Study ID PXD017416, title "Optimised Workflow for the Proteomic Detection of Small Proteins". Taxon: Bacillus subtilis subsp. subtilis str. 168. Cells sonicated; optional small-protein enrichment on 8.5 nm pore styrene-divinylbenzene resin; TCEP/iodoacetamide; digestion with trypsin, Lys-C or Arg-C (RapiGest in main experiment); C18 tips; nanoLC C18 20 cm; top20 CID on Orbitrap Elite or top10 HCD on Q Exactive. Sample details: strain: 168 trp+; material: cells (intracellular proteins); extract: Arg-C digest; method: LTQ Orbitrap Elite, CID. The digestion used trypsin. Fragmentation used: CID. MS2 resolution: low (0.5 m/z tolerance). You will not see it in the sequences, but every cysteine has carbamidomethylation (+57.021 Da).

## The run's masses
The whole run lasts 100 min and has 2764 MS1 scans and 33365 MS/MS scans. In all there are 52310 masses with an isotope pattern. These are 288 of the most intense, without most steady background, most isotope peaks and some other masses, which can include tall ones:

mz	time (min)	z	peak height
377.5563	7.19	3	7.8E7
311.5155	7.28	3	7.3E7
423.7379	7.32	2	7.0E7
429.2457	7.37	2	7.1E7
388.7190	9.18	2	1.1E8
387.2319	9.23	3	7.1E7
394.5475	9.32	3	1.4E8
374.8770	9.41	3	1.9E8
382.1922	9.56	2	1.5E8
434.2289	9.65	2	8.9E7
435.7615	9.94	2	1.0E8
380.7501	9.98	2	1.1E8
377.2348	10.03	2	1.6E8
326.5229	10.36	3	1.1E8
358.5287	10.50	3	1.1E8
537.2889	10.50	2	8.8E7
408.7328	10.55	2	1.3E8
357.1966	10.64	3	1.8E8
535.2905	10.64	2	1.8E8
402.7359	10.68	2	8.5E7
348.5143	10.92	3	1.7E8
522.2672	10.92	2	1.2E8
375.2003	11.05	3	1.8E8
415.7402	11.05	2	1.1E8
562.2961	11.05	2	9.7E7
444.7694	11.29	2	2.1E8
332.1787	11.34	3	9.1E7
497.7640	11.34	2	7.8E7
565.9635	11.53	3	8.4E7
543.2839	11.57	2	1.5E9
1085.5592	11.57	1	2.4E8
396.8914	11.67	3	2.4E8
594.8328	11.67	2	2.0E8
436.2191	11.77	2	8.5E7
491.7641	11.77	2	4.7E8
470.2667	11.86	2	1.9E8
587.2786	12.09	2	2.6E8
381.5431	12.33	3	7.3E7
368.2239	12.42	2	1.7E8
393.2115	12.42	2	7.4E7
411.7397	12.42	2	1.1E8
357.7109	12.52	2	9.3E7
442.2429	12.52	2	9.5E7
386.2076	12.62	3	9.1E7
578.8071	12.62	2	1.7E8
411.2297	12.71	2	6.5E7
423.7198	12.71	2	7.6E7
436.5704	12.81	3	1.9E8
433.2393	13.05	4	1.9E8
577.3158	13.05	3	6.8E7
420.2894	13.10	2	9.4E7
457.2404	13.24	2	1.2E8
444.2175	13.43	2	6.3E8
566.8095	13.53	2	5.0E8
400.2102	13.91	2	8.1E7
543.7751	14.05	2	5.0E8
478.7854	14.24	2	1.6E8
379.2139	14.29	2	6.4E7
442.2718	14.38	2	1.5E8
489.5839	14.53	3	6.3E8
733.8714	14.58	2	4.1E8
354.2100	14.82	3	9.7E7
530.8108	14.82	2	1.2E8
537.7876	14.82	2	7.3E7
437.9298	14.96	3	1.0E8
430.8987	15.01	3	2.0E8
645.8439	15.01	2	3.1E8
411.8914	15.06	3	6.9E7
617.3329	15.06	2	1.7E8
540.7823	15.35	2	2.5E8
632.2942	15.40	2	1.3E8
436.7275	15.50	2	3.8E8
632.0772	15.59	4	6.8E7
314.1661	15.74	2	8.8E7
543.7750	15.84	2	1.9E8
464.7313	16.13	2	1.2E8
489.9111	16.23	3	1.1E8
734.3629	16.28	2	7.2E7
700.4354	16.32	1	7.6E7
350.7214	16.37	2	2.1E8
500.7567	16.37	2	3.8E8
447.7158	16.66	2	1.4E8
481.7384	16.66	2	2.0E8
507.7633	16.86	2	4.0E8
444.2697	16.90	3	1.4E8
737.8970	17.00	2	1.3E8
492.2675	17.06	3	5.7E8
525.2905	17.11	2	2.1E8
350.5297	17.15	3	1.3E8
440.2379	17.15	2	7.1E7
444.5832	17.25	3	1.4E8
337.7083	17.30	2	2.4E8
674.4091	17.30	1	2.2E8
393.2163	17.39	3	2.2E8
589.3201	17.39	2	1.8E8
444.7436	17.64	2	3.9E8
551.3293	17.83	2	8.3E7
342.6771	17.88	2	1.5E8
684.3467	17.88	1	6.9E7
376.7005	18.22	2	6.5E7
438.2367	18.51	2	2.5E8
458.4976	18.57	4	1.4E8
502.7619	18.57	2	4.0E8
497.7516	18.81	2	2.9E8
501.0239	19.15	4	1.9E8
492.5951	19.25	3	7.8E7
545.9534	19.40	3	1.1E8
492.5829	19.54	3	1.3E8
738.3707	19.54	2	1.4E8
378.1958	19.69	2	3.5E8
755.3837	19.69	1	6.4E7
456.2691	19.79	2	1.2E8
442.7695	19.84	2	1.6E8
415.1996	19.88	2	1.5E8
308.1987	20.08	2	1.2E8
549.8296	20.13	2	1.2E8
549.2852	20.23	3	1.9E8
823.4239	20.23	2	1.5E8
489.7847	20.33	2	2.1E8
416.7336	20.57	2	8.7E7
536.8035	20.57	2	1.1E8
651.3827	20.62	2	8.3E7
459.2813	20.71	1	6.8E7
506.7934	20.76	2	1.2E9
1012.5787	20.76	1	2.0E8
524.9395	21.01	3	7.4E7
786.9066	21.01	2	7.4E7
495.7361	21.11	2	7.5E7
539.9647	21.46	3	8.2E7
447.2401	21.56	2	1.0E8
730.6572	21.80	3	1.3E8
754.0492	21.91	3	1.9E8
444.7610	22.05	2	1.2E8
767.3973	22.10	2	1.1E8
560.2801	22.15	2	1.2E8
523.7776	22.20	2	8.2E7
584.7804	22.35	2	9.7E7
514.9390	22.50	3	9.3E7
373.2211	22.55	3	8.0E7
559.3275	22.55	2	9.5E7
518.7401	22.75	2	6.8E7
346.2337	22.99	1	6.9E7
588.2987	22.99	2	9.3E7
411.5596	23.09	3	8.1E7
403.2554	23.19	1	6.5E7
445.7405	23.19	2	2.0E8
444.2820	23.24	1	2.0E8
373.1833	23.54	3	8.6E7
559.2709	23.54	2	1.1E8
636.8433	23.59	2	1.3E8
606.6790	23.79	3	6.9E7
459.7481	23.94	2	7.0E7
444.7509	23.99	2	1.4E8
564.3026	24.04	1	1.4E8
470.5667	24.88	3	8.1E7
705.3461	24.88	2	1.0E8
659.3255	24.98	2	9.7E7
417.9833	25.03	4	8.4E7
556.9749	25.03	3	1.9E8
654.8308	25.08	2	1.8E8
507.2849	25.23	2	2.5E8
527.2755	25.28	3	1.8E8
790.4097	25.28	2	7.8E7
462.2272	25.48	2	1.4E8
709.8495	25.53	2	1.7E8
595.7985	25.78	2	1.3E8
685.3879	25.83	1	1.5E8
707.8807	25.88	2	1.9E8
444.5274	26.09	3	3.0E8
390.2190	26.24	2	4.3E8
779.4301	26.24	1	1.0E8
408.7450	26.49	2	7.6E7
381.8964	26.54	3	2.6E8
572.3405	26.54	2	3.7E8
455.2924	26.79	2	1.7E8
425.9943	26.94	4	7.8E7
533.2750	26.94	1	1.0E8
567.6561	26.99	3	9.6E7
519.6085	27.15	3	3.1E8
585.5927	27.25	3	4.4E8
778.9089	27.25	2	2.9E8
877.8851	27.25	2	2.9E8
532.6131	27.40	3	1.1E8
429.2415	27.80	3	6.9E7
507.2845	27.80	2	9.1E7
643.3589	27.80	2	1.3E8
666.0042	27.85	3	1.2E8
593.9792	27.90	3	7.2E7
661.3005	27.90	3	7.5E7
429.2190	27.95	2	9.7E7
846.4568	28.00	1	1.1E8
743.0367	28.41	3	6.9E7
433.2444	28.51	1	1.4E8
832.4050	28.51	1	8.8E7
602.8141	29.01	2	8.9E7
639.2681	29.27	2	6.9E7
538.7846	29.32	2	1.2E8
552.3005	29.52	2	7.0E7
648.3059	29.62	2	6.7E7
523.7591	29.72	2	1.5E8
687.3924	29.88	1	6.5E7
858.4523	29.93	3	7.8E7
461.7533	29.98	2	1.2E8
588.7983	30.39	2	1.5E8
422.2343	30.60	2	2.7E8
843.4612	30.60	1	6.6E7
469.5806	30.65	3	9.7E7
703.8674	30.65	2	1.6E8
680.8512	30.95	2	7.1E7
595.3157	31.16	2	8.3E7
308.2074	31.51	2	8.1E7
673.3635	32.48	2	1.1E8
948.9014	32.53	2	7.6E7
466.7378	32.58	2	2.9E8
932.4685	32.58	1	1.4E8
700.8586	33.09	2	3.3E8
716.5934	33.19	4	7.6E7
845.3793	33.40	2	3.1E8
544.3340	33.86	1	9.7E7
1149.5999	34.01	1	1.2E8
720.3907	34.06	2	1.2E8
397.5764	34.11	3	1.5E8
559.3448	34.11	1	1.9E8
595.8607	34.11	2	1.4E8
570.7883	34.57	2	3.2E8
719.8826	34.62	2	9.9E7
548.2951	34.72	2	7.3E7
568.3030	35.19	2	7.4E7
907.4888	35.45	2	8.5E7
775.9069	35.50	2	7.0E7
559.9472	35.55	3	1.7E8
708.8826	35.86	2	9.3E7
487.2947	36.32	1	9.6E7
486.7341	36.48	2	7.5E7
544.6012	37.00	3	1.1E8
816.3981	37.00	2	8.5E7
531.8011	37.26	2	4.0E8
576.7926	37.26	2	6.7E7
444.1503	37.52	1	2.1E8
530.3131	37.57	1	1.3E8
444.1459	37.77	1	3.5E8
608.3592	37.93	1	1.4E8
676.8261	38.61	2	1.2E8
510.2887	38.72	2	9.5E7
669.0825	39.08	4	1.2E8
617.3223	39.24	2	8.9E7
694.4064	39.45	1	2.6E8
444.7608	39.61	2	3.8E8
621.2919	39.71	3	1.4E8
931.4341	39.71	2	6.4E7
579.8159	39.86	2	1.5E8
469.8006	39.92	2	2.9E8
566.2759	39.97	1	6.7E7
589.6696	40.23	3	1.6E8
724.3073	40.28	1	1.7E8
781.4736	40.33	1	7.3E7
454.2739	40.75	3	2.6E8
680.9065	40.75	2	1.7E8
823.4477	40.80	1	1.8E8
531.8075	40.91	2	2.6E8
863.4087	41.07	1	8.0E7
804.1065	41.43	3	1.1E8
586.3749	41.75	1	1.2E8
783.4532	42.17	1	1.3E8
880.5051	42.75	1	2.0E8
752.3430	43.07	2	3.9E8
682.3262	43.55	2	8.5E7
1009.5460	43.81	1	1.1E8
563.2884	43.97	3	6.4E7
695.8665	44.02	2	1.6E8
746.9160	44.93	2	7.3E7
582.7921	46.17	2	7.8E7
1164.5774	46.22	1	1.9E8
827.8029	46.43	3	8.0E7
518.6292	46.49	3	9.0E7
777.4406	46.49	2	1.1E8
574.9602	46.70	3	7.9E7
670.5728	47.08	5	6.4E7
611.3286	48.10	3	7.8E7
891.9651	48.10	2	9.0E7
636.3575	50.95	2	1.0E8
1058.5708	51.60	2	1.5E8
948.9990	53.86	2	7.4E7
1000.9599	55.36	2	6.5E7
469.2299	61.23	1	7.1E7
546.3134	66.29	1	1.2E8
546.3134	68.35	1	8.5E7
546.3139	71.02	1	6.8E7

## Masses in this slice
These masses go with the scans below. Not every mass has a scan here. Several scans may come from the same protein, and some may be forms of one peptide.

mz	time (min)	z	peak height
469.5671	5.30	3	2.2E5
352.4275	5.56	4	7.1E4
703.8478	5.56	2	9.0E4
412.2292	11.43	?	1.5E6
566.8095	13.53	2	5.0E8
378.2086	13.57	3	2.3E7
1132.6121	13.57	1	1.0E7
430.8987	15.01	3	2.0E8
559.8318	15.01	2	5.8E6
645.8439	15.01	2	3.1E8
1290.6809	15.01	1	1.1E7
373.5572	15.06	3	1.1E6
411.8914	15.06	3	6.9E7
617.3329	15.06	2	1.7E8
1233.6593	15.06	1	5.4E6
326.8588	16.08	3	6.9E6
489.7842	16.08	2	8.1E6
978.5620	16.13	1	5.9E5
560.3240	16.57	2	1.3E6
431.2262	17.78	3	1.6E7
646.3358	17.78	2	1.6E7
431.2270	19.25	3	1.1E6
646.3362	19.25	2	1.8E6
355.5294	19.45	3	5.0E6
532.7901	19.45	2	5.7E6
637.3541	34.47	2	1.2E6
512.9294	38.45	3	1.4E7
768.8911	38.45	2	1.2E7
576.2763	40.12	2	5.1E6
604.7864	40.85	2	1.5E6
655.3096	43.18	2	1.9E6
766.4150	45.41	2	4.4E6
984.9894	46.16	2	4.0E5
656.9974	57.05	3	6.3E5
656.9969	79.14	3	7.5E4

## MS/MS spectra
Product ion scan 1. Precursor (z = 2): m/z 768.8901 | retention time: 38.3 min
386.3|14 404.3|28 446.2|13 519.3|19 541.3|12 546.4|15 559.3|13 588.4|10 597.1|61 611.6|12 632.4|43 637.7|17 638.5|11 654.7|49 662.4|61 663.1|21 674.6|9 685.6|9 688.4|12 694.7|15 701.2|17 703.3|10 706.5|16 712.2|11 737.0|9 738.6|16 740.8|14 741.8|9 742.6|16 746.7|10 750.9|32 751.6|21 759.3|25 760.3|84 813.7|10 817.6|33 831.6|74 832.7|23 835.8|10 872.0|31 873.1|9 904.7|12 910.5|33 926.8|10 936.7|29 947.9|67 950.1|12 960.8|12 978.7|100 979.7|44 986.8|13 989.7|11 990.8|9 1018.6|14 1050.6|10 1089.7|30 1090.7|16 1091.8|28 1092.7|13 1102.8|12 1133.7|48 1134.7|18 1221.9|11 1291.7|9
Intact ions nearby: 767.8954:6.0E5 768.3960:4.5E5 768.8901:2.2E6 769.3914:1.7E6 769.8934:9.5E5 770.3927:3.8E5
Ion assignments: 404.3 = y4; 519.3 = y5; 632.4 = y6; 831.6 = y8; 978.7 = y9; 1091.8 = y10; 546.4 = y10++; 597.1 = y11++; 654.7 = y12++; 446.2 = b5; 559.3 = b6; 706.5 = b7; 1018.6 = b10; 1133.7 = b11; 1291.7 = b13; 386.3 = y4-H2O; 541.3 = b6-H2O; 688.4 = b7-H2O; 760.3 = prec-H2O++; 832.7 = y8 isotope; 979.7 = y9 isotope; 1092.7 = y10 isotope; 1134.7 = b11 isotope
Proposed peptide: GGDDTLFAKIDGTVK, probability 0.99
Source protein: Large ribosomal subunit protein bL27 (rpmA, P05657)

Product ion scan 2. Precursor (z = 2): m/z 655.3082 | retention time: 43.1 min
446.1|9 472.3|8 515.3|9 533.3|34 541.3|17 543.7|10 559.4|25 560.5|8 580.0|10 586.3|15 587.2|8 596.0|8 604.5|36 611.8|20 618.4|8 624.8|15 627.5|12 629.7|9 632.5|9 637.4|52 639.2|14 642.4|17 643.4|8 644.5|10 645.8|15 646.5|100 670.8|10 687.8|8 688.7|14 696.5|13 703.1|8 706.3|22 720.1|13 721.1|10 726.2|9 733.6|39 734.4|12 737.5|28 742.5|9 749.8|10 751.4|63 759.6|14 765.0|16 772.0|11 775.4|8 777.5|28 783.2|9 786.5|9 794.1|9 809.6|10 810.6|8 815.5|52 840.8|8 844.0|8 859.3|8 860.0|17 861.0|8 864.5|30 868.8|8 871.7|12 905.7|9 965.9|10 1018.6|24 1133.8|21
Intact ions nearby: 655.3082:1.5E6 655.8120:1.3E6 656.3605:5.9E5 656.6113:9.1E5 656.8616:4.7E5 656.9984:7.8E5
Compared with scan 1, the neutral mass is about 227.16 Da lighter. Shared peaks include that scan's b5, b6, b7, b10 and b11. Moved by the same mass: scan 1's y8 to 604.5 (y6 here), y9 to 751.4 (y7 here), y10 to 864.5 (y8 here).
Ion assignments: 533.3 = y5; 604.5 = y6; 751.4 = y7; 864.5 = y8; 446.1 = b5; 559.4 = b6; 706.3 = b7; 777.5 = b8; 905.7 = b9; 1018.6 = b10; 1133.8 = b11; 646.5 = prec-H2O++; 560.5 = b6 isotope
Proposed peptide: GGDDTLFAKIDGT, probability 0.99
Source protein: Large ribosomal subunit protein bL27 (rpmA, P05657)

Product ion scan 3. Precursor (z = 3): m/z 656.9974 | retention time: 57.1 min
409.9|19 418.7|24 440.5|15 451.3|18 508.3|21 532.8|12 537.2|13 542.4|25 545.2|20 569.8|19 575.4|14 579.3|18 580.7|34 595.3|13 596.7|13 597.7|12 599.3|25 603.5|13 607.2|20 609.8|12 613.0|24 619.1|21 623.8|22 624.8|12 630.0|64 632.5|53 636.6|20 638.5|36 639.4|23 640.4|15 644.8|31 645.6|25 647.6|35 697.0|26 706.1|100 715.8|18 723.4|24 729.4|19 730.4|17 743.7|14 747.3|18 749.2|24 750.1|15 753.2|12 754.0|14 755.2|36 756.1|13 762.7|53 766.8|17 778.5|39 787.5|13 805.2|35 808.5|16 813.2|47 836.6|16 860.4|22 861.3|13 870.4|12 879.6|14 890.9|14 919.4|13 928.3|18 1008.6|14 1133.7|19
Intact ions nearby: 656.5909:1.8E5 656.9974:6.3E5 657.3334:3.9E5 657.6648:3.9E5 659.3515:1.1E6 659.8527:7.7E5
Relative to scan 1, this peptide measures about 432.20 Da heavier. Moved by the same mass, divided by the ion's charge: that scan's y4 to 836.6 (y7 here), y10++ to 762.7 (y13++ here), y11++ to 813.2 (y14++ here).
Ion assignments: 451.3 = y3; 579.3 = y4; 836.6 = y7; 532.8 = y9++; 596.7 = y10++; 632.5 = y11++; 706.1 = y12++; 762.7 = y13++; 813.2 = y14++; 580.7 = y15+++; 928.3 = y16++
Proposed peptide: GGDDTLFAKIDGTVKFER, probability 0.99
Source protein: Large ribosomal subunit protein bL27 (rpmA, P05657)

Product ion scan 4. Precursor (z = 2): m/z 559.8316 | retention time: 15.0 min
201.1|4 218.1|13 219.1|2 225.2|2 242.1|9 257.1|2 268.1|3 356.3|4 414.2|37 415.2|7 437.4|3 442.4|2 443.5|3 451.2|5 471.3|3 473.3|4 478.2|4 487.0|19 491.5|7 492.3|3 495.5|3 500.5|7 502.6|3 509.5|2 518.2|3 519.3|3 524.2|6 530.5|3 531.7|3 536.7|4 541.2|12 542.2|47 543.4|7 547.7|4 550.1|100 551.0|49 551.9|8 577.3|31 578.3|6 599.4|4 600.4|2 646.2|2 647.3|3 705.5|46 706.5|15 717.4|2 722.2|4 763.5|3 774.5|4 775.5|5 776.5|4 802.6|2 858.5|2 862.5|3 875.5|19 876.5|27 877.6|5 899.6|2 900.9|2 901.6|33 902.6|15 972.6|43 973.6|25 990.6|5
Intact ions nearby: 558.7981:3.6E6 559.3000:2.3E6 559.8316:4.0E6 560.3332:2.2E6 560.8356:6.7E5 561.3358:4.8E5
Ion assignments: 218.1 = y2; 414.2 = y4; 577.3 = y5; 763.5 = y7; 862.5 = y8; 990.6 = y9; 257.1 = b2; 356.3 = b3; 542.2 = b5; 705.5 = b6; 802.6 = b7; 901.6 = b8; 972.6 = b9; 201.1 = y2-NH3; 774.5 = a7; 487.0 = b9++ or y9-H2O++; 543.4 = b5 isotope; 578.3 = y5 isotope; 706.5 = b6 isotope; 902.6 = b8 isotope; 973.6 = b9 isotope
Proposed peptide: KKVSVYPVAQ, probability 0.99
Source protein: Large ribosomal subunit protein bL27 (rpmA, P05657)

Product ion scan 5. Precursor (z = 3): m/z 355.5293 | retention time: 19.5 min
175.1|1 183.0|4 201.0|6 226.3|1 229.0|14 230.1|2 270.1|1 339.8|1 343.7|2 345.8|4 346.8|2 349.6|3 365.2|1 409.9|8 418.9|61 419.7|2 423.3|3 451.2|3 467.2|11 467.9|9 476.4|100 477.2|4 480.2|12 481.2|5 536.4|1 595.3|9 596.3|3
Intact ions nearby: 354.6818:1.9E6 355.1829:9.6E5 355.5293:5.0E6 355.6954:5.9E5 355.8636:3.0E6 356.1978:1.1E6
Ion assignments: 451.2 = y3; 418.9 = y7++; 476.4 = y8++; 229.0 = b2; 409.9 = y7-H2O++; 467.2 = y8-H2O++; 201.0 = a2; 349.6 = prec-H2O+++
Proposed peptide: IDGTVKFER, probability 0.99
Source protein: Large ribosomal subunit protein bL27 (rpmA, P05657)

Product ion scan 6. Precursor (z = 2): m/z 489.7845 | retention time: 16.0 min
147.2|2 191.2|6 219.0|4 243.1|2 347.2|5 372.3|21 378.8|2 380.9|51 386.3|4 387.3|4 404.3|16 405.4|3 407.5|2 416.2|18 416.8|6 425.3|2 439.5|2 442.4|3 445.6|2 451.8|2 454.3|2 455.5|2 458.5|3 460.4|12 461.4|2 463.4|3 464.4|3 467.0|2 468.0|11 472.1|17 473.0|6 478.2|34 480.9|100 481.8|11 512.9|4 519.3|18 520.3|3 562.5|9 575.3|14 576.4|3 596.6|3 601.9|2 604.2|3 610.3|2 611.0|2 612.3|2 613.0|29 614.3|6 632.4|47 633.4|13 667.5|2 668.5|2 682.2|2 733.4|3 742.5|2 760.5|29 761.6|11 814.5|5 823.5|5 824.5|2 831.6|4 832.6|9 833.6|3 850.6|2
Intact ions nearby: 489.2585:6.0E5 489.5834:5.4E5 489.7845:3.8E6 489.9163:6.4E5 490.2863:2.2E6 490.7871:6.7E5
Relative to scan 1, this peptide measures about 558.21 Da lighter. Shared peaks include scan 1's y4, y5, y6 and y8. Moved by the same mass: scan 1's b10 to 460.4 (b4 here), b11 to 575.3 (b5 here), b13 to 733.4 (b7 here).
Ion assignments: 147.2 = y1; 404.3 = y4; 519.3 = y5; 632.4 = y6; 760.5 = y7; 380.9 = y7++; 831.6 = y8; 219.0 = b2; 460.4 = b4; 575.3 = b5; 733.4 = b7; 832.6 = b8; 386.3 = y4-H2O; 387.3 = y4-NH3; 742.5 = y7-H2O; 442.4 = b4-H2O; 191.2 = a2; 480.9 = prec-H2O++; 405.4 = y4 isotope; 461.4 = b4 isotope; 520.3 = y5 isotope; 576.4 = b5 isotope; 633.4 = y6 isotope; 761.6 = y7 isotope; 833.6 = b8 isotope
Proposed peptide: FAKIDGTVK, probability 0.99
Source protein: Large ribosomal subunit protein bL27 (rpmA, P05657)

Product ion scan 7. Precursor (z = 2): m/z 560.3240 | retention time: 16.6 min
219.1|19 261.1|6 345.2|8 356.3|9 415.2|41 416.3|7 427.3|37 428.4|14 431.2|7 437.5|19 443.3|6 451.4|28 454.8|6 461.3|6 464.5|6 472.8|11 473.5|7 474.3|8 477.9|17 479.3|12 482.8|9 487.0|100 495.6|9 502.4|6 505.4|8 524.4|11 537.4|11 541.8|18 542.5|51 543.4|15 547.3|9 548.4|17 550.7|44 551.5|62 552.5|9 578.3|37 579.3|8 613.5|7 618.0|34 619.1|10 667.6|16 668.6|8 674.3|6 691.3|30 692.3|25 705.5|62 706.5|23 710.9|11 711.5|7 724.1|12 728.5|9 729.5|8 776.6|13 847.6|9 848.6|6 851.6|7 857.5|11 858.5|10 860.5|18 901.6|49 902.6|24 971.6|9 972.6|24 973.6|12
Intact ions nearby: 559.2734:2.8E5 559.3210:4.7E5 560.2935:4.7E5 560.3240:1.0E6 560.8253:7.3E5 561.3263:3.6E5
Against scan 4, this peptide measures about 0.98 Da heavier. The peaks in common include scan 4's b3, b5, b6, b8 and b9.
Ion assignments: 219.1 = y2; 415.2 = y4; 578.3 = y5; 356.3 = b3; 443.3 = b4; 542.5 = b5; 705.5 = b6; 901.6 = b8; 451.4 = b8++; 972.6 = b9; 487.0 = b9++; 524.4 = b5-H2O; 551.5 = prec-H2O++; 416.3 = y4 isotope; 543.4 = b5 isotope; 579.3 = y5 isotope; 706.5 = b6 isotope; 902.6 = b8 isotope; 973.6 = b9 isotope
Proposed peptide: KKVSVYPVAQ[Deamidated], probability 0.99
Source protein: Large ribosomal subunit protein bL27 (rpmA, P05657)

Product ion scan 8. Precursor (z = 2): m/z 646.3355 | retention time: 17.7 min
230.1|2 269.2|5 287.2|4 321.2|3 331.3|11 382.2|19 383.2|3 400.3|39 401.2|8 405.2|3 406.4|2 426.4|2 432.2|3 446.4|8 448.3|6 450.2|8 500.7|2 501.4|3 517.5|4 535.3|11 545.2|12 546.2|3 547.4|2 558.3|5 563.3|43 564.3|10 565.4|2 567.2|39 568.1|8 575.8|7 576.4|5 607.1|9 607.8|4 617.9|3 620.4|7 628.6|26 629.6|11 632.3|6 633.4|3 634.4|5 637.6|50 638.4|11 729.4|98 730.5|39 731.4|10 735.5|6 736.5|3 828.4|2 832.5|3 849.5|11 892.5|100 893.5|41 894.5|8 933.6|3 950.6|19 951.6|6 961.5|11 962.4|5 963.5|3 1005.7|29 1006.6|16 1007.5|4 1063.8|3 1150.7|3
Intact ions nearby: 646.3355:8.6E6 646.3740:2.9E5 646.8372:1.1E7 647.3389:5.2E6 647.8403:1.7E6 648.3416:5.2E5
Ion assignments: 331.3 = y3; 632.3 = y6; 729.4 = y7; 892.5 = y8; 1005.7 = y9; 567.2 = y10++; 617.9 = y11++; 287.2 = b3; 400.3 = b4; 563.3 = b5; 961.5 = b9; 269.2 = b3-H2O; 382.2 = b4-H2O; 545.2 = b5-H2O; 828.4 = b8-H2O; 535.3 = a5; 637.6 = prec-H2O++; 401.2 = b4 isotope; 564.3 = b5 isotope; 633.4 = y6 isotope; 730.5 = y7 isotope; 893.5 = y8 isotope; 962.4 = b9 isotope; 1006.6 = y9 isotope
Proposed peptide: GTKIYPGEN[Deamidated]VGR, probability 0.99
Source protein: Large ribosomal subunit protein bL27 (rpmA, P05657)

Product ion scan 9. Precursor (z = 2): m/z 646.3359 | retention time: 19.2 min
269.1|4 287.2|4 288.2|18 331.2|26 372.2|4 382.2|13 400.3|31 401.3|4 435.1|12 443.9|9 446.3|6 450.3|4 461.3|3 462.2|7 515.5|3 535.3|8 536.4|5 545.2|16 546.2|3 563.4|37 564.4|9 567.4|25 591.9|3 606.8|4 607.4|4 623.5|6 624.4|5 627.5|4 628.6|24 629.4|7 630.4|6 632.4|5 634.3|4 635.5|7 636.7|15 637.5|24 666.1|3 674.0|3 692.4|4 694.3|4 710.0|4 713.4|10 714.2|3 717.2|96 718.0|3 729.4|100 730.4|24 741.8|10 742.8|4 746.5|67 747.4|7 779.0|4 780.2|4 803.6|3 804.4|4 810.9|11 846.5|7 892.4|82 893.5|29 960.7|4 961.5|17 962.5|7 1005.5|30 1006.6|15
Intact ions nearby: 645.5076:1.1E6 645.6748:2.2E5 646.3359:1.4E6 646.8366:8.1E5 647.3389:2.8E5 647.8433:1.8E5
The same precursor as scan 8. Shared peaks include that scan's b4, b5, b9, y3, y7, y8, y9 and y10++.
Ion assignments: 331.2 = y3; 446.3 = y4; 729.4 = y7; 892.4 = y8; 1005.5 = y9; 567.4 = y10++; 287.2 = b3; 400.3 = b4; 563.4 = b5; 846.5 = b8; 961.5 = b9; 269.1 = b3-H2O; 382.2 = b4-H2O; 545.2 = b5-H2O; 372.2 = a4; 535.3 = a5; 637.5 = prec-H2O++; 401.3 = b4 isotope; 564.4 = b5 isotope; 730.4 = y7 isotope; 893.5 = y8 isotope; 962.5 = b9 isotope; 1006.6 = y9 isotope
Proposed peptide: GTKIYPGEN[Deamidated]VGR, probability 0.99
Source protein: Large ribosomal subunit protein bL27 (rpmA, P05657)

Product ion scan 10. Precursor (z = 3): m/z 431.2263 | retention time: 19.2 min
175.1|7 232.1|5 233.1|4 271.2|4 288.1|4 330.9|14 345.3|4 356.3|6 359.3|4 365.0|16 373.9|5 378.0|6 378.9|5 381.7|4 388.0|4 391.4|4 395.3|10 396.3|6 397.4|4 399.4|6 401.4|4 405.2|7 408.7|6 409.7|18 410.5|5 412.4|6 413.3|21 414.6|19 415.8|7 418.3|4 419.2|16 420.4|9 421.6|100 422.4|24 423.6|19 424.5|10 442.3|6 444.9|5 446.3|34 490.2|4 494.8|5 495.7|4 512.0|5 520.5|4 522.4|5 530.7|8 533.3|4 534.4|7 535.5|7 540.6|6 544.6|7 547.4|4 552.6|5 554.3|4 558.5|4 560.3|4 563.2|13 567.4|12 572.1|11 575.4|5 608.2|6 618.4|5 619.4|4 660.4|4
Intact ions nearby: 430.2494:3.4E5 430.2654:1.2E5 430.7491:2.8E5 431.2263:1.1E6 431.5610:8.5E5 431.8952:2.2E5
Same neutral mass as scan 9, at another charge and at about the same time. Shared peaks include scan 9's b5, y4 and y10++.
Ion assignments: 175.1 = y1; 232.1 = y2; 446.3 = y4; 575.4 = y5; 365.0 = y7++; 567.4 = y10++; 563.2 = b5; 660.4 = b6; 330.9 = b6++
Proposed peptide: GTKIYPGEN[Deamidated]VGR, probability 0.95
Source protein: Large ribosomal subunit protein bL27 (rpmA, P05657)

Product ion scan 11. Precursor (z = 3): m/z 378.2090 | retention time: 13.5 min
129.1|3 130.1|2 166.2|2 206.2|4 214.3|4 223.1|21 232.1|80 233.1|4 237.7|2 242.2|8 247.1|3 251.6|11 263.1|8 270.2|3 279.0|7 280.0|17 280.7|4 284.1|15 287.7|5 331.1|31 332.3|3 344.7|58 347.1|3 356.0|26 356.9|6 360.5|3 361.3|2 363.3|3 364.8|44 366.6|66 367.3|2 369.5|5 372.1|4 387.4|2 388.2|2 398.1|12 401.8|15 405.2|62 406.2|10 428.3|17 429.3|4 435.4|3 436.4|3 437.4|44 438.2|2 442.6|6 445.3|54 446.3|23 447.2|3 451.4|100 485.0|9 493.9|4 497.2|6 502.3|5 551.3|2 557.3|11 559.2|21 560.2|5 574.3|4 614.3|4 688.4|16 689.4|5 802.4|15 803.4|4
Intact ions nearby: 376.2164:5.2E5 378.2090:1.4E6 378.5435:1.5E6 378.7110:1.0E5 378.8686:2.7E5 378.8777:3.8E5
Relative to scan 10, the neutral mass is about 159.05 Da lighter. Shared peaks include scan 10's y2 and y7++. Moved by the same mass, divided by the ion's charge: scan 10's b6++ to 251.6 (b4++ here).
Ion assignments: 232.1 = y2; 331.1 = y3; 445.3 = y4; 223.1 = y4++; 574.3 = y5; 287.7 = y5++; 364.8 = y7++; 242.2 = b2; 405.2 = b3; 502.3 = b4; 251.6 = b4++; 559.2 = b5; 280.0 = b5++; 688.4 = b6; 344.7 = b6++; 802.4 = b7; 401.8 = b7++; 451.4 = b8++; 614.3 = y6-NH3; 406.2 = b3 isotope; 560.2 = b5 isotope; 689.4 = b6 isotope; 803.4 = b7 isotope
Proposed peptide: KIYPGENVGR, probability 0.99
Source protein: Large ribosomal subunit protein bL27 (rpmA, P05657)

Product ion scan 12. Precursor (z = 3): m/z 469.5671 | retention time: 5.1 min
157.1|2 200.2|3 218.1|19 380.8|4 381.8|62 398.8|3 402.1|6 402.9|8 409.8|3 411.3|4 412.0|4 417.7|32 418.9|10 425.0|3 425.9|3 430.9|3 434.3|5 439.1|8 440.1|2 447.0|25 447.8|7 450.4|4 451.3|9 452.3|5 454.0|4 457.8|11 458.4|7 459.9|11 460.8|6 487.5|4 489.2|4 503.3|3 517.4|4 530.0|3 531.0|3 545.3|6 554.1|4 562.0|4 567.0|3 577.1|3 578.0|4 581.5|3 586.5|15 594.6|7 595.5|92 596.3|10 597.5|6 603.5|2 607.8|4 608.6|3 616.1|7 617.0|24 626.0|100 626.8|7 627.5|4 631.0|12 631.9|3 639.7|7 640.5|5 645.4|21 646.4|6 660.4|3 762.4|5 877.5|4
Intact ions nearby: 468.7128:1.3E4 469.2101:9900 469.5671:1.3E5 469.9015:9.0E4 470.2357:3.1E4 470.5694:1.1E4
Ion assignments: 218.1 = y2; 434.3 = y4; 762.4 = y7; 381.8 = y7++; 439.1 = y8++; 503.3 = y9++; 626.0 = y12++; 417.7 = y12+++; 157.1 = b2; 402.1 = b5; 645.4 = b7; 595.5 = b12++; 631.0 = b13++; 617.0 = y12-H2O++; 586.5 = b12-H2O++; 646.4 = b7 isotope
Proposed peptide: GVGSTKN[Deamidated]GRDSEAK, probability 0.99
Source protein: Large ribosomal subunit protein bL27 (rpmA, P05657)

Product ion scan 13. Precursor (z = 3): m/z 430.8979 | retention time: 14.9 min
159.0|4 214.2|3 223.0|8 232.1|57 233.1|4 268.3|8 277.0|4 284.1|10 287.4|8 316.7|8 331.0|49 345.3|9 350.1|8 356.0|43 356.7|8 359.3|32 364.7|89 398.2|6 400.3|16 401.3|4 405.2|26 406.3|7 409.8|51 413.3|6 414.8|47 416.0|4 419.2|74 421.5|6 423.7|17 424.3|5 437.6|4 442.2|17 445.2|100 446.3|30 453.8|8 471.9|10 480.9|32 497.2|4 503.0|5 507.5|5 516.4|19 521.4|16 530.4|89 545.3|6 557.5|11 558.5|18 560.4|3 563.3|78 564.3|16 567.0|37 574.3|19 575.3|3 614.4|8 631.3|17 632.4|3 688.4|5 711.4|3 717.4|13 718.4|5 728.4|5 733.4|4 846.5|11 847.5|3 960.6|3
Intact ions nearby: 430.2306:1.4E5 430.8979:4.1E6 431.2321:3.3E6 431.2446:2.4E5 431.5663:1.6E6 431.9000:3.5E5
Compared with scan 8, the neutral mass is about 0.98 Da lighter. Shared peaks include that scan's b4, b5 and y10++.
Ion assignments: 232.1 = y2; 445.2 = y4; 574.3 = y5; 631.3 = y6; 728.4 = y7; 364.7 = y7++; 503.0 = y9++; 567.0 = y10++; 159.0 = b2; 400.3 = b4; 563.3 = b5; 331.0 = b6++; 717.4 = b7; 359.3 = b7++; 846.5 = b8; 423.7 = b8++; 960.6 = b9; 480.9 = b9++; 530.4 = b10++; 711.4 = y7-NH3; 545.3 = b5-H2O; 414.8 = b8-H2O++; 471.9 = b9-H2O++; 521.4 = b10-H2O++; 401.3 = b4 isotope; 564.3 = b5 isotope; 575.3 = y5 isotope; 632.4 = y6 isotope; 718.4 = b7 isotope; 847.5 = b8 isotope
Proposed peptide: GTKIYPGENVGR, probability 0.99
Source protein: Large ribosomal subunit protein bL27 (rpmA, P05657)

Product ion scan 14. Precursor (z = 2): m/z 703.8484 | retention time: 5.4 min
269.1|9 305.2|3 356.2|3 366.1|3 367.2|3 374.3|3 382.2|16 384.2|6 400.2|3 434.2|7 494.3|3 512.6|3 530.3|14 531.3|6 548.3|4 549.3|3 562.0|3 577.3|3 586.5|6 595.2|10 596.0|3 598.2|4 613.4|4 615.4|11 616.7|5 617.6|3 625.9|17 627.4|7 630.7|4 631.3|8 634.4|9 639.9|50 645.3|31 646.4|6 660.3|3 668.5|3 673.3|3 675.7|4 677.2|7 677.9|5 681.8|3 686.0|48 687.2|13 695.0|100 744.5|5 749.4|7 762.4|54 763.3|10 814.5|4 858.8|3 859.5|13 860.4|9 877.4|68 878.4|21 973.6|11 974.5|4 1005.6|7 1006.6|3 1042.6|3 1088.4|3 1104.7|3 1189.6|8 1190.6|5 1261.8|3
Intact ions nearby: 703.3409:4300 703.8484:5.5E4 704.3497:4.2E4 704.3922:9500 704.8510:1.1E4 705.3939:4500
Same neutral mass as scan 12, in a different charge state and at about the same time. Shared peaks include scan 12's b7, y4, y7 and y12++.
Ion assignments: 434.2 = y4; 762.4 = y7; 877.4 = y8; 1005.6 = y9; 625.9 = y12++; 530.3 = b6; 645.3 = b7; 973.6 = b10; 1189.6 = b12; 744.5 = y7-H2O; 859.5 = y8-H2O; 384.2 = b5-H2O; 627.4 = b7-H2O; 1042.6 = b11-H2O; 374.3 = a5; 695.0 = prec-H2O++; 646.4 = b7 isotope; 763.3 = y7 isotope; 878.4 = y8 isotope; 974.5 = b10 isotope; 1006.6 = y9 isotope; 1190.6 = b12 isotope
Proposed peptide: GVGSTKN[Deamidated]GRDSEAK, probability 0.99
Source protein: Large ribosomal subunit protein bL27 (rpmA, P05657)

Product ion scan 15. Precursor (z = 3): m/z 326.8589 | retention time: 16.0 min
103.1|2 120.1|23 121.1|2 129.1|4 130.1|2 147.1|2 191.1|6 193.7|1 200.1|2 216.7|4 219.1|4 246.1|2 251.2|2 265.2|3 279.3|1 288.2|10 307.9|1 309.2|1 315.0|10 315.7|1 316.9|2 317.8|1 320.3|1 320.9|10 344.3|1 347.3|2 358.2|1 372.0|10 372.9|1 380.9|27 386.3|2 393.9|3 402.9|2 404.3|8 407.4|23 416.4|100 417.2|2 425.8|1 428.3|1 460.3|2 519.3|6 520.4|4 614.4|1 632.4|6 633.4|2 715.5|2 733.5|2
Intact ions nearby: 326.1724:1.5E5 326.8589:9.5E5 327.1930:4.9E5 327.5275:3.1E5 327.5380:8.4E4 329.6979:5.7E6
Same neutral mass as scan 6, in a different charge state and at about the same time. Recurring here: scan 6's b2, b7, y1, y4, y5 and y7++.
Ion assignments: 147.1 = y1; 246.1 = y2; 404.3 = y4; 519.3 = y5; 380.9 = y7++; 416.4 = y8++; 219.1 = b2; 288.2 = b5++; 733.5 = b7; 129.1 = y1-H2O; 372.0 = y7-H2O++; 407.4 = y8-H2O++; 191.1 = a2; 320.9 = prec-H2O+++; 120.1 = immonium F
Proposed peptide: FAKIDGTVK, probability 0.99
Source protein: Large ribosomal subunit protein bL27 (rpmA, P05657)

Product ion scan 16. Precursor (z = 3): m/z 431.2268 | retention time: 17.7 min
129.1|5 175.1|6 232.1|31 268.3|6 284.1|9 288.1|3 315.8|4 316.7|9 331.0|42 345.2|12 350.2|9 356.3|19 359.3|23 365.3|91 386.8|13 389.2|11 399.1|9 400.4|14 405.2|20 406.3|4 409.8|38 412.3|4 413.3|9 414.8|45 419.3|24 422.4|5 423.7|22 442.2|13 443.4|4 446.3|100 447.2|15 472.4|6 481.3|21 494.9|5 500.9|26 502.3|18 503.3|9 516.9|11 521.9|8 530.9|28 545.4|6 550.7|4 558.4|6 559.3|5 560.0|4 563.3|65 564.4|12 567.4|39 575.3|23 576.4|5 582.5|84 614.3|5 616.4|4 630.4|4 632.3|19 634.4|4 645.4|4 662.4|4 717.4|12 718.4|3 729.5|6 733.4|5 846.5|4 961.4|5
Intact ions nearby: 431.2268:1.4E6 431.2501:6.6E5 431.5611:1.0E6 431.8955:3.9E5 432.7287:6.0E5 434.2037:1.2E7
The same neutral mass as scan 9, in a different charge state. The peaks in common include scan 9's b4, b5, b8, b9, y4, y7 and y10++.
Ion assignments: 175.1 = y1; 232.1 = y2; 446.3 = y4; 575.3 = y5; 288.1 = y5++; 632.3 = y6; 316.7 = y6++; 729.5 = y7; 365.3 = y7++; 567.4 = y10++; 400.4 = b4; 563.3 = b5; 331.0 = b6++; 717.4 = b7; 359.3 = b7++; 846.5 = b8; 423.7 = b8++; 961.4 = b9; 481.3 = b9++; 530.9 = b10++; 614.3 = y6-H2O; 356.3 = y7-H2O++; 545.4 = b5-H2O; 350.2 = b7-H2O++; 414.8 = b8-H2O++; 472.4 = b9-H2O++; 521.9 = b10-H2O++; 447.2 = y4 isotope; 564.4 = b5 isotope; 576.4 = y5 isotope; 718.4 = b7 isotope
Proposed peptide: GTKIYPGEN[Deamidated]VGR, probability 0.99
Source protein: Large ribosomal subunit protein bL27 (rpmA, P05657)

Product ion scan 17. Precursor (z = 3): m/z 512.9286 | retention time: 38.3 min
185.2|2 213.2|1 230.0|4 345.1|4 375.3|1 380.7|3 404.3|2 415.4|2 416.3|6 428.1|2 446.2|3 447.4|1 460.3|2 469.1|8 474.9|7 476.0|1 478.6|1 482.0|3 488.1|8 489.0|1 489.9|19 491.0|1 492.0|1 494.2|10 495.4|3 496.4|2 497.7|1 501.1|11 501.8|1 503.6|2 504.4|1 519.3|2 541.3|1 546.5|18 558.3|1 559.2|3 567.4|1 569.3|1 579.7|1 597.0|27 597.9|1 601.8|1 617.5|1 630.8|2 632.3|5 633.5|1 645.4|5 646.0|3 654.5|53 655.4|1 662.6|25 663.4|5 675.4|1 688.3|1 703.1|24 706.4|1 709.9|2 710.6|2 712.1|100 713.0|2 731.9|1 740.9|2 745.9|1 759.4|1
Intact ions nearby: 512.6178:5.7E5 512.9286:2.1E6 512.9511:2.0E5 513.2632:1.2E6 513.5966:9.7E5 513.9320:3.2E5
Same neutral mass as scan 1, at another charge and at about the same time. Shared peaks include that scan's b5, b6, y6, y10++, y11++ and y12++.
Ion assignments: 632.3 = y6; 416.3 = y8++; 489.9 = y9++; 546.5 = y10++; 597.0 = y11++; 654.5 = y12++; 712.1 = y13++; 494.2 = y14+++; 230.0 = b3; 345.1 = b4; 446.2 = b5; 559.2 = b6; 645.4 = y12-H2O++; 703.1 = y13-H2O++; 469.1 = y13-H2O+++; 447.4 = b5 isotope; 633.5 = y6 isotope
Proposed peptide: GGDDTLFAKIDGTVK, probability 0.99
Source protein: Large ribosomal subunit protein bL27 (rpmA, P05657)

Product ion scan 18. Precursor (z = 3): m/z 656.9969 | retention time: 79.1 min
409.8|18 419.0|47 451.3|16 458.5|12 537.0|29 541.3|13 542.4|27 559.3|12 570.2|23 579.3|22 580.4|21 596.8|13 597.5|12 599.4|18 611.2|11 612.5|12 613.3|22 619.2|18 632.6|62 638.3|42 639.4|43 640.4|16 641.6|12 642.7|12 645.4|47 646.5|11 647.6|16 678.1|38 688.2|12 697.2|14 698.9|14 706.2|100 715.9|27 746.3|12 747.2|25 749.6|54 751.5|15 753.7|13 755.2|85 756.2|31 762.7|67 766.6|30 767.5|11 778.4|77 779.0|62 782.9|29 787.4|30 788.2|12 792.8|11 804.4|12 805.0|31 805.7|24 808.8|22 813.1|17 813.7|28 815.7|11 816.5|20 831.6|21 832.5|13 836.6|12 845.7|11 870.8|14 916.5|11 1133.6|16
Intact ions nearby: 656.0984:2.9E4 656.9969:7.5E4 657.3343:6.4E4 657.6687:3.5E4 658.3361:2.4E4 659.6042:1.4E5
Same precursor as scan 3, but 22 min later. Recurring here: scan 3's y10++, y11++, y13++ and y14++.
Ion assignments: 678.1 = y5; 779.0 = y6; 596.8 = y10++; 632.6 = y11++; 762.7 = y13++; 813.1 = y14++; 706.2 = b7 or y12++
Proposed peptide: GGDDTLFAKIDGTVKFER, probability 0.99
Source protein: Large ribosomal subunit protein bL27 (rpmA, P05657)

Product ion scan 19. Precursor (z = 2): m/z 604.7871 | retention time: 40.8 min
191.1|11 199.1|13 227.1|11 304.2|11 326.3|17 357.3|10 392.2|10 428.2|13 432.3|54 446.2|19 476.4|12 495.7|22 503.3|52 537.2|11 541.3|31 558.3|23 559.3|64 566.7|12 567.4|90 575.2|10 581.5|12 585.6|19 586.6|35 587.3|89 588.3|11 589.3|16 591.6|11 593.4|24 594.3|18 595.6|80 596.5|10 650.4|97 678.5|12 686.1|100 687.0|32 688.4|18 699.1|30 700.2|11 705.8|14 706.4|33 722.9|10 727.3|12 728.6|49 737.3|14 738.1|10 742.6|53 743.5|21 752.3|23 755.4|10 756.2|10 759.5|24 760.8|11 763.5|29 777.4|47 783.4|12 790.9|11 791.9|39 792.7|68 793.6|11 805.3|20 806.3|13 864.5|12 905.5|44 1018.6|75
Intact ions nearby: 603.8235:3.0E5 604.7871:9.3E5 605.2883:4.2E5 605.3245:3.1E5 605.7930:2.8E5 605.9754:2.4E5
Against scan 2, the neutral mass is about 101.04 Da lighter. Shared peaks include that scan's b5, b6, b7, b8, b9 and b10. Shifted by that mass: that scan's y5 to 432.3 (y4 here), y6 to 503.3 (y5 here), y7 to 650.4 (y6 here), y8 to 763.5 (y7 here).
Ion assignments: 191.1 = y2; 304.2 = y3; 432.3 = y4; 503.3 = y5; 650.4 = y6; 763.5 = y7; 864.5 = y8; 446.2 = b5; 559.3 = b6; 706.4 = b7; 777.4 = b8; 905.5 = b9; 1018.6 = b10; 428.2 = b5-H2O; 541.3 = b6-H2O; 688.4 = b7-H2O; 759.5 = b8-H2O; 567.4 = b11++ or y11-H2O++; 595.6 = prec-H2O++
Proposed peptide: GGDDTLFAKIDG, probability 0.99
Source protein: Large ribosomal subunit protein bL27 (rpmA, P05657)

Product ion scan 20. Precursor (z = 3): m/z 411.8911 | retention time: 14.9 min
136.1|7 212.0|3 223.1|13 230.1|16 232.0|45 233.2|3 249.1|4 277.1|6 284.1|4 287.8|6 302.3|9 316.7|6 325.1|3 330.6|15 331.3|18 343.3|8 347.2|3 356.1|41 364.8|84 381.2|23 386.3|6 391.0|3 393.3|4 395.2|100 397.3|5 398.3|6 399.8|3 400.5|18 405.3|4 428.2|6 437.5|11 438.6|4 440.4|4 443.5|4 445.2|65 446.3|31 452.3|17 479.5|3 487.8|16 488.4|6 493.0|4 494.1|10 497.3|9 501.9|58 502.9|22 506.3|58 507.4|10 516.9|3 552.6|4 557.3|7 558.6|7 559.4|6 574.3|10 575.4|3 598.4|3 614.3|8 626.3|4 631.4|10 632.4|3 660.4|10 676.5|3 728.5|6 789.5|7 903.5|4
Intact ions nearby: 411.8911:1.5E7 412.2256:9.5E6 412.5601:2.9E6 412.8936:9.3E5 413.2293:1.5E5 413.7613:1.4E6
Relative to scan 13, this peptide measures about 57.02 Da lighter. Shared peaks include that scan's y2, y4, y5, y6, y7 and y7++. Shifted by that mass, divided by the ion's charge: scan 13's b4 to 343.3 (b3 here), b5 to 506.3 (b4 here), b6++ to 302.3 (b5++ here), b7 to 660.4 (b6 here), b7++ to 330.6 (b6++ here).
Ion assignments: 232.0 = y2; 331.3 = y3; 445.2 = y4; 223.1 = y4++; 574.3 = y5; 287.8 = y5++; 631.4 = y6; 728.5 = y7; 364.8 = y7++; 230.1 = b2; 343.3 = b3; 506.3 = b4; 302.3 = b5++; 660.4 = b6; 330.6 = b6++; 789.5 = b7; 395.2 = b7++; 903.5 = b8; 452.3 = b8++; 501.9 = b9++; 428.2 = y4-NH3; 136.1 = immonium Y; 507.4 = b4 isotope; 575.4 = y5 isotope; 632.4 = y6 isotope
Proposed peptide: TKIYPGENVGR, probability 0.99
Source protein: Large ribosomal subunit protein bL27 (rpmA, P05657)

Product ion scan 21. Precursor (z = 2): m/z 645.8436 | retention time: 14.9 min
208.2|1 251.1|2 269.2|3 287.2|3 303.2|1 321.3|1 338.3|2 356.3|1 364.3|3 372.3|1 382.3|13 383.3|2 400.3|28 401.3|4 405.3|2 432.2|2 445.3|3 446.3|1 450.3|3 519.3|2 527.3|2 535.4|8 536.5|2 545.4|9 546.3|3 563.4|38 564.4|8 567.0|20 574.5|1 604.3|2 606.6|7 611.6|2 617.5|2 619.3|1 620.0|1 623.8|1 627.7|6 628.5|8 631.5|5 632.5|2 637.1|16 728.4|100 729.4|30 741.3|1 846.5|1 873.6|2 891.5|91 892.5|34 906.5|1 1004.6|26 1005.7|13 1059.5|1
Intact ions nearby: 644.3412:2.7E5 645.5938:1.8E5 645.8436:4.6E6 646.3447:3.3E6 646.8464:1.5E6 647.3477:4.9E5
The same neutral mass as scan 13, at another charge and at about the same time. The peaks in common include scan 13's b4, b5, b8, y4, y6, y7 and y10++.
Ion assignments: 445.3 = y4; 631.5 = y6; 728.4 = y7; 891.5 = y8; 1004.6 = y9; 567.0 = y10++; 287.2 = b3; 400.3 = b4; 563.4 = b5; 846.5 = b8; 269.2 = b3-H2O; 382.3 = b4-H2O; 545.4 = b5-H2O; 535.4 = a5; 637.1 = prec-H2O++; 401.3 = b4 isotope; 564.4 = b5 isotope; 729.4 = y7 isotope; 892.5 = y8 isotope; 1005.7 = y9 isotope
Proposed peptide: GTKIYPGENVGR, probability 0.99
Source protein: Large ribosomal subunit protein bL27 (rpmA, P05657)

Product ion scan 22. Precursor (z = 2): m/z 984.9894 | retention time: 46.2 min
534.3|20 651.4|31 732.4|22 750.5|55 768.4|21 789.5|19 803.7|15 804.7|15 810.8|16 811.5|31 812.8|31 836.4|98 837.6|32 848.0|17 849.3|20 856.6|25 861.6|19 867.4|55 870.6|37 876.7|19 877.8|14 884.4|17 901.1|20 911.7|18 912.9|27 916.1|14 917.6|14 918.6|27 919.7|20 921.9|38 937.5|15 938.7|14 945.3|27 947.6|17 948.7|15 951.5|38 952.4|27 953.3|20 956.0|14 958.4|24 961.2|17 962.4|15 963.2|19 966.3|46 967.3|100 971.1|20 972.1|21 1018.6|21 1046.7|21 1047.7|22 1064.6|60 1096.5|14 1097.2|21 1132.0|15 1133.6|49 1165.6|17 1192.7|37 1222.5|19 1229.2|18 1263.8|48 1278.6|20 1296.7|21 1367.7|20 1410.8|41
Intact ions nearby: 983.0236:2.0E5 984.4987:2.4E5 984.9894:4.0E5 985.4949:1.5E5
Relative to scan 1, the neutral mass is about 432.20 Da heavier. Recurring here: scan 1's b10 and b11. Shifted by that mass: scan 1's y4 to 836.4 (y7 here), y5 to 951.5 (y8 here), y6 to 1064.6 (y9 here), y8 to 1263.8 (y11 here), y9 to 1410.8 (y12 here).
Ion assignments: 836.4 = y7; 951.5 = y8; 1064.6 = y9; 1192.7 = y10; 1263.8 = y11; 1410.8 = y12; 812.8 = y14++; 870.6 = y15++; 1018.6 = b10; 1133.6 = b11; 837.6 = y7 isotope; 952.4 = y8 isotope
Proposed peptide: GGDDTLFAKIDGTVKFER, probability 0.99
Source protein: Large ribosomal subunit protein bL27 (rpmA, P05657)

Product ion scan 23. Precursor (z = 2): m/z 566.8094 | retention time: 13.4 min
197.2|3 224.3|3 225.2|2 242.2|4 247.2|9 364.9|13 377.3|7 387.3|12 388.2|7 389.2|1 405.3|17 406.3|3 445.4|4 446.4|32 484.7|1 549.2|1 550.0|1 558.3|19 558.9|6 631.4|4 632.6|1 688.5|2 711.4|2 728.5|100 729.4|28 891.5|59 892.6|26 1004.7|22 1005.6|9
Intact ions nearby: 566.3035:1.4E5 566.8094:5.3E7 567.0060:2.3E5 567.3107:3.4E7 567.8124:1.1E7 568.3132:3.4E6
The same neutral mass as scan 11, at another charge and at about the same time. Recurring here: that scan's b2, b3, b6, y4 and y7++.
Ion assignments: 445.4 = y4; 631.4 = y6; 728.5 = y7; 364.9 = y7++; 891.5 = y8; 446.4 = y8++; 1004.7 = y9; 242.2 = b2; 405.3 = b3; 688.5 = b6; 711.4 = y7-NH3; 224.3 = b2-H2O; 387.3 = b3-H2O; 377.3 = a3; 406.3 = b3 isotope; 632.6 = y6 isotope; 729.4 = y7 isotope; 892.6 = y8 isotope; 1005.6 = y9 isotope
Proposed peptide: KIYPGENVGR, probability 0.99
Source protein: Large ribosomal subunit protein bL27 (rpmA, P05657)

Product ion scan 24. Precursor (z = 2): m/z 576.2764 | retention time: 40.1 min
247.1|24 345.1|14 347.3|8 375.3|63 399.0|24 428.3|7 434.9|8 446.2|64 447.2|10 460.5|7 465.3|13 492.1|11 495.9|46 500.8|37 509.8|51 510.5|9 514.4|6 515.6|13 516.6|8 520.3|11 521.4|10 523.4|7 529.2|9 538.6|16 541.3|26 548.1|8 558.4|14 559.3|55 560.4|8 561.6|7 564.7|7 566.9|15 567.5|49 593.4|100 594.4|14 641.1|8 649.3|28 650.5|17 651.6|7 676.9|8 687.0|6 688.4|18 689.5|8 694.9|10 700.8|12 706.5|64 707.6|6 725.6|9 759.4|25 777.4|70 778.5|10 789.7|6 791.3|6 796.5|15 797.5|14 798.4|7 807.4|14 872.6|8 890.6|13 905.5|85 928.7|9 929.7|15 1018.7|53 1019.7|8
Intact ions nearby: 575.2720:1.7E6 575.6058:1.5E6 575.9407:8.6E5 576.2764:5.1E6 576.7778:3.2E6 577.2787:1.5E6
Against scan 19, this peptide measures about 57.02 Da lighter. Shared peaks include scan 19's b6, b8, b9 and b10. Shifted by that mass: that scan's y3 to 247.1 (y2 here), y4 to 375.3 (y3 here), y6 to 593.4 (y5 here), y7 to 706.5 (y6 here), y8 to 807.4 (y7 here).
Ion assignments: 247.1 = y2; 375.3 = y3; 593.4 = y5; 706.5 = y6; 807.4 = y7; 548.1 = y10++; 345.1 = b4; 559.3 = b6; 777.4 = b8; 905.5 = b9; 1018.7 = b10; 509.8 = b10++; 541.3 = b6-H2O; 759.4 = b8-H2O; 446.2 = b5 or y4; 688.4 = y6-H2O or b7-H2O; 567.5 = prec-H2O++; 560.4 = b6 isotope; 594.4 = y5 isotope; 707.6 = y6 isotope; 778.5 = b8 isotope; 1019.7 = b10 isotope
Proposed peptide: GGDDTLFAKID, probability 0.99
Source protein: Large ribosomal subunit protein bL27 (rpmA, P05657)

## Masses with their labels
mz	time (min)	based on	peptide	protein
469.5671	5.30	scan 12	GVGSTKN[Deamidated]GRDSEAK	rpmA
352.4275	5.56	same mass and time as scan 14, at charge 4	GVGSTKN[Deamidated]GRDSEAK	rpmA
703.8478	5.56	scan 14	GVGSTKN[Deamidated]GRDSEAK	rpmA
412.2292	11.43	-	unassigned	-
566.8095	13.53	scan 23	KIYPGENVGR	rpmA
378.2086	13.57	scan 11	KIYPGENVGR	rpmA
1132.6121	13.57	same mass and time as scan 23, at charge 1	KIYPGENVGR	rpmA
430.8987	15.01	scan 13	GTKIYPGENVGR	rpmA
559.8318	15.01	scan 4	KKVSVYPVAQ	rpmA
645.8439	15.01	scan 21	GTKIYPGENVGR	rpmA
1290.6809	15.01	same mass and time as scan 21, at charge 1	GTKIYPGENVGR	rpmA
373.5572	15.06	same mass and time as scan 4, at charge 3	KKVSVYPVAQ	rpmA
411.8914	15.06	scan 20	TKIYPGENVGR	rpmA
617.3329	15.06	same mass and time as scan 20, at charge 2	TKIYPGENVGR	rpmA
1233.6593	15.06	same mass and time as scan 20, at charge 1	TKIYPGENVGR	rpmA
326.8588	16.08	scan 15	FAKIDGTVK	rpmA
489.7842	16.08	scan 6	FAKIDGTVK	rpmA
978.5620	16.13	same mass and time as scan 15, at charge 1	FAKIDGTVK	rpmA
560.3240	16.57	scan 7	KKVSVYPVAQ[Deamidated]	rpmA
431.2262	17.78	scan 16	GTKIYPGEN[Deamidated]VGR	rpmA
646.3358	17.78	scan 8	GTKIYPGEN[Deamidated]VGR	rpmA
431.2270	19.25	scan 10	GTKIYPGEN[Deamidated]VGR	rpmA
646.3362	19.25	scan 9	GTKIYPGEN[Deamidated]VGR	rpmA
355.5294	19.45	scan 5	IDGTVKFER	rpmA
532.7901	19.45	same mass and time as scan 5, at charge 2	IDGTVKFER	rpmA
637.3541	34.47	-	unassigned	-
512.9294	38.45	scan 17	GGDDTLFAKIDGTVK	rpmA
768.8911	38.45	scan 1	GGDDTLFAKIDGTVK	rpmA
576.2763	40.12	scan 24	GGDDTLFAKID	rpmA
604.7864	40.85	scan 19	GGDDTLFAKIDG	rpmA
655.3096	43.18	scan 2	GGDDTLFAKIDGT	rpmA
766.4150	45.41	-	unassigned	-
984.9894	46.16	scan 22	GGDDTLFAKIDGTVKFER	rpmA
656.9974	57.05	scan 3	GGDDTLFAKIDGTVKFER	rpmA
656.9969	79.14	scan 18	GGDDTLFAKIDGTVKFER	rpmA

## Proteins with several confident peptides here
- Scans 1, 2, 3, 4, 5, 6, 7, 8, 9, 10, 11, 12, 13, 14, 15, 16, 17, 18, 19, 20, 21, 22, 23 and 24: 12 peptides of Large ribosomal subunit protein bL27 (rpmA, P05657). These scans cover residues 14-27, 50-79 and 85-94 of its 94 residues.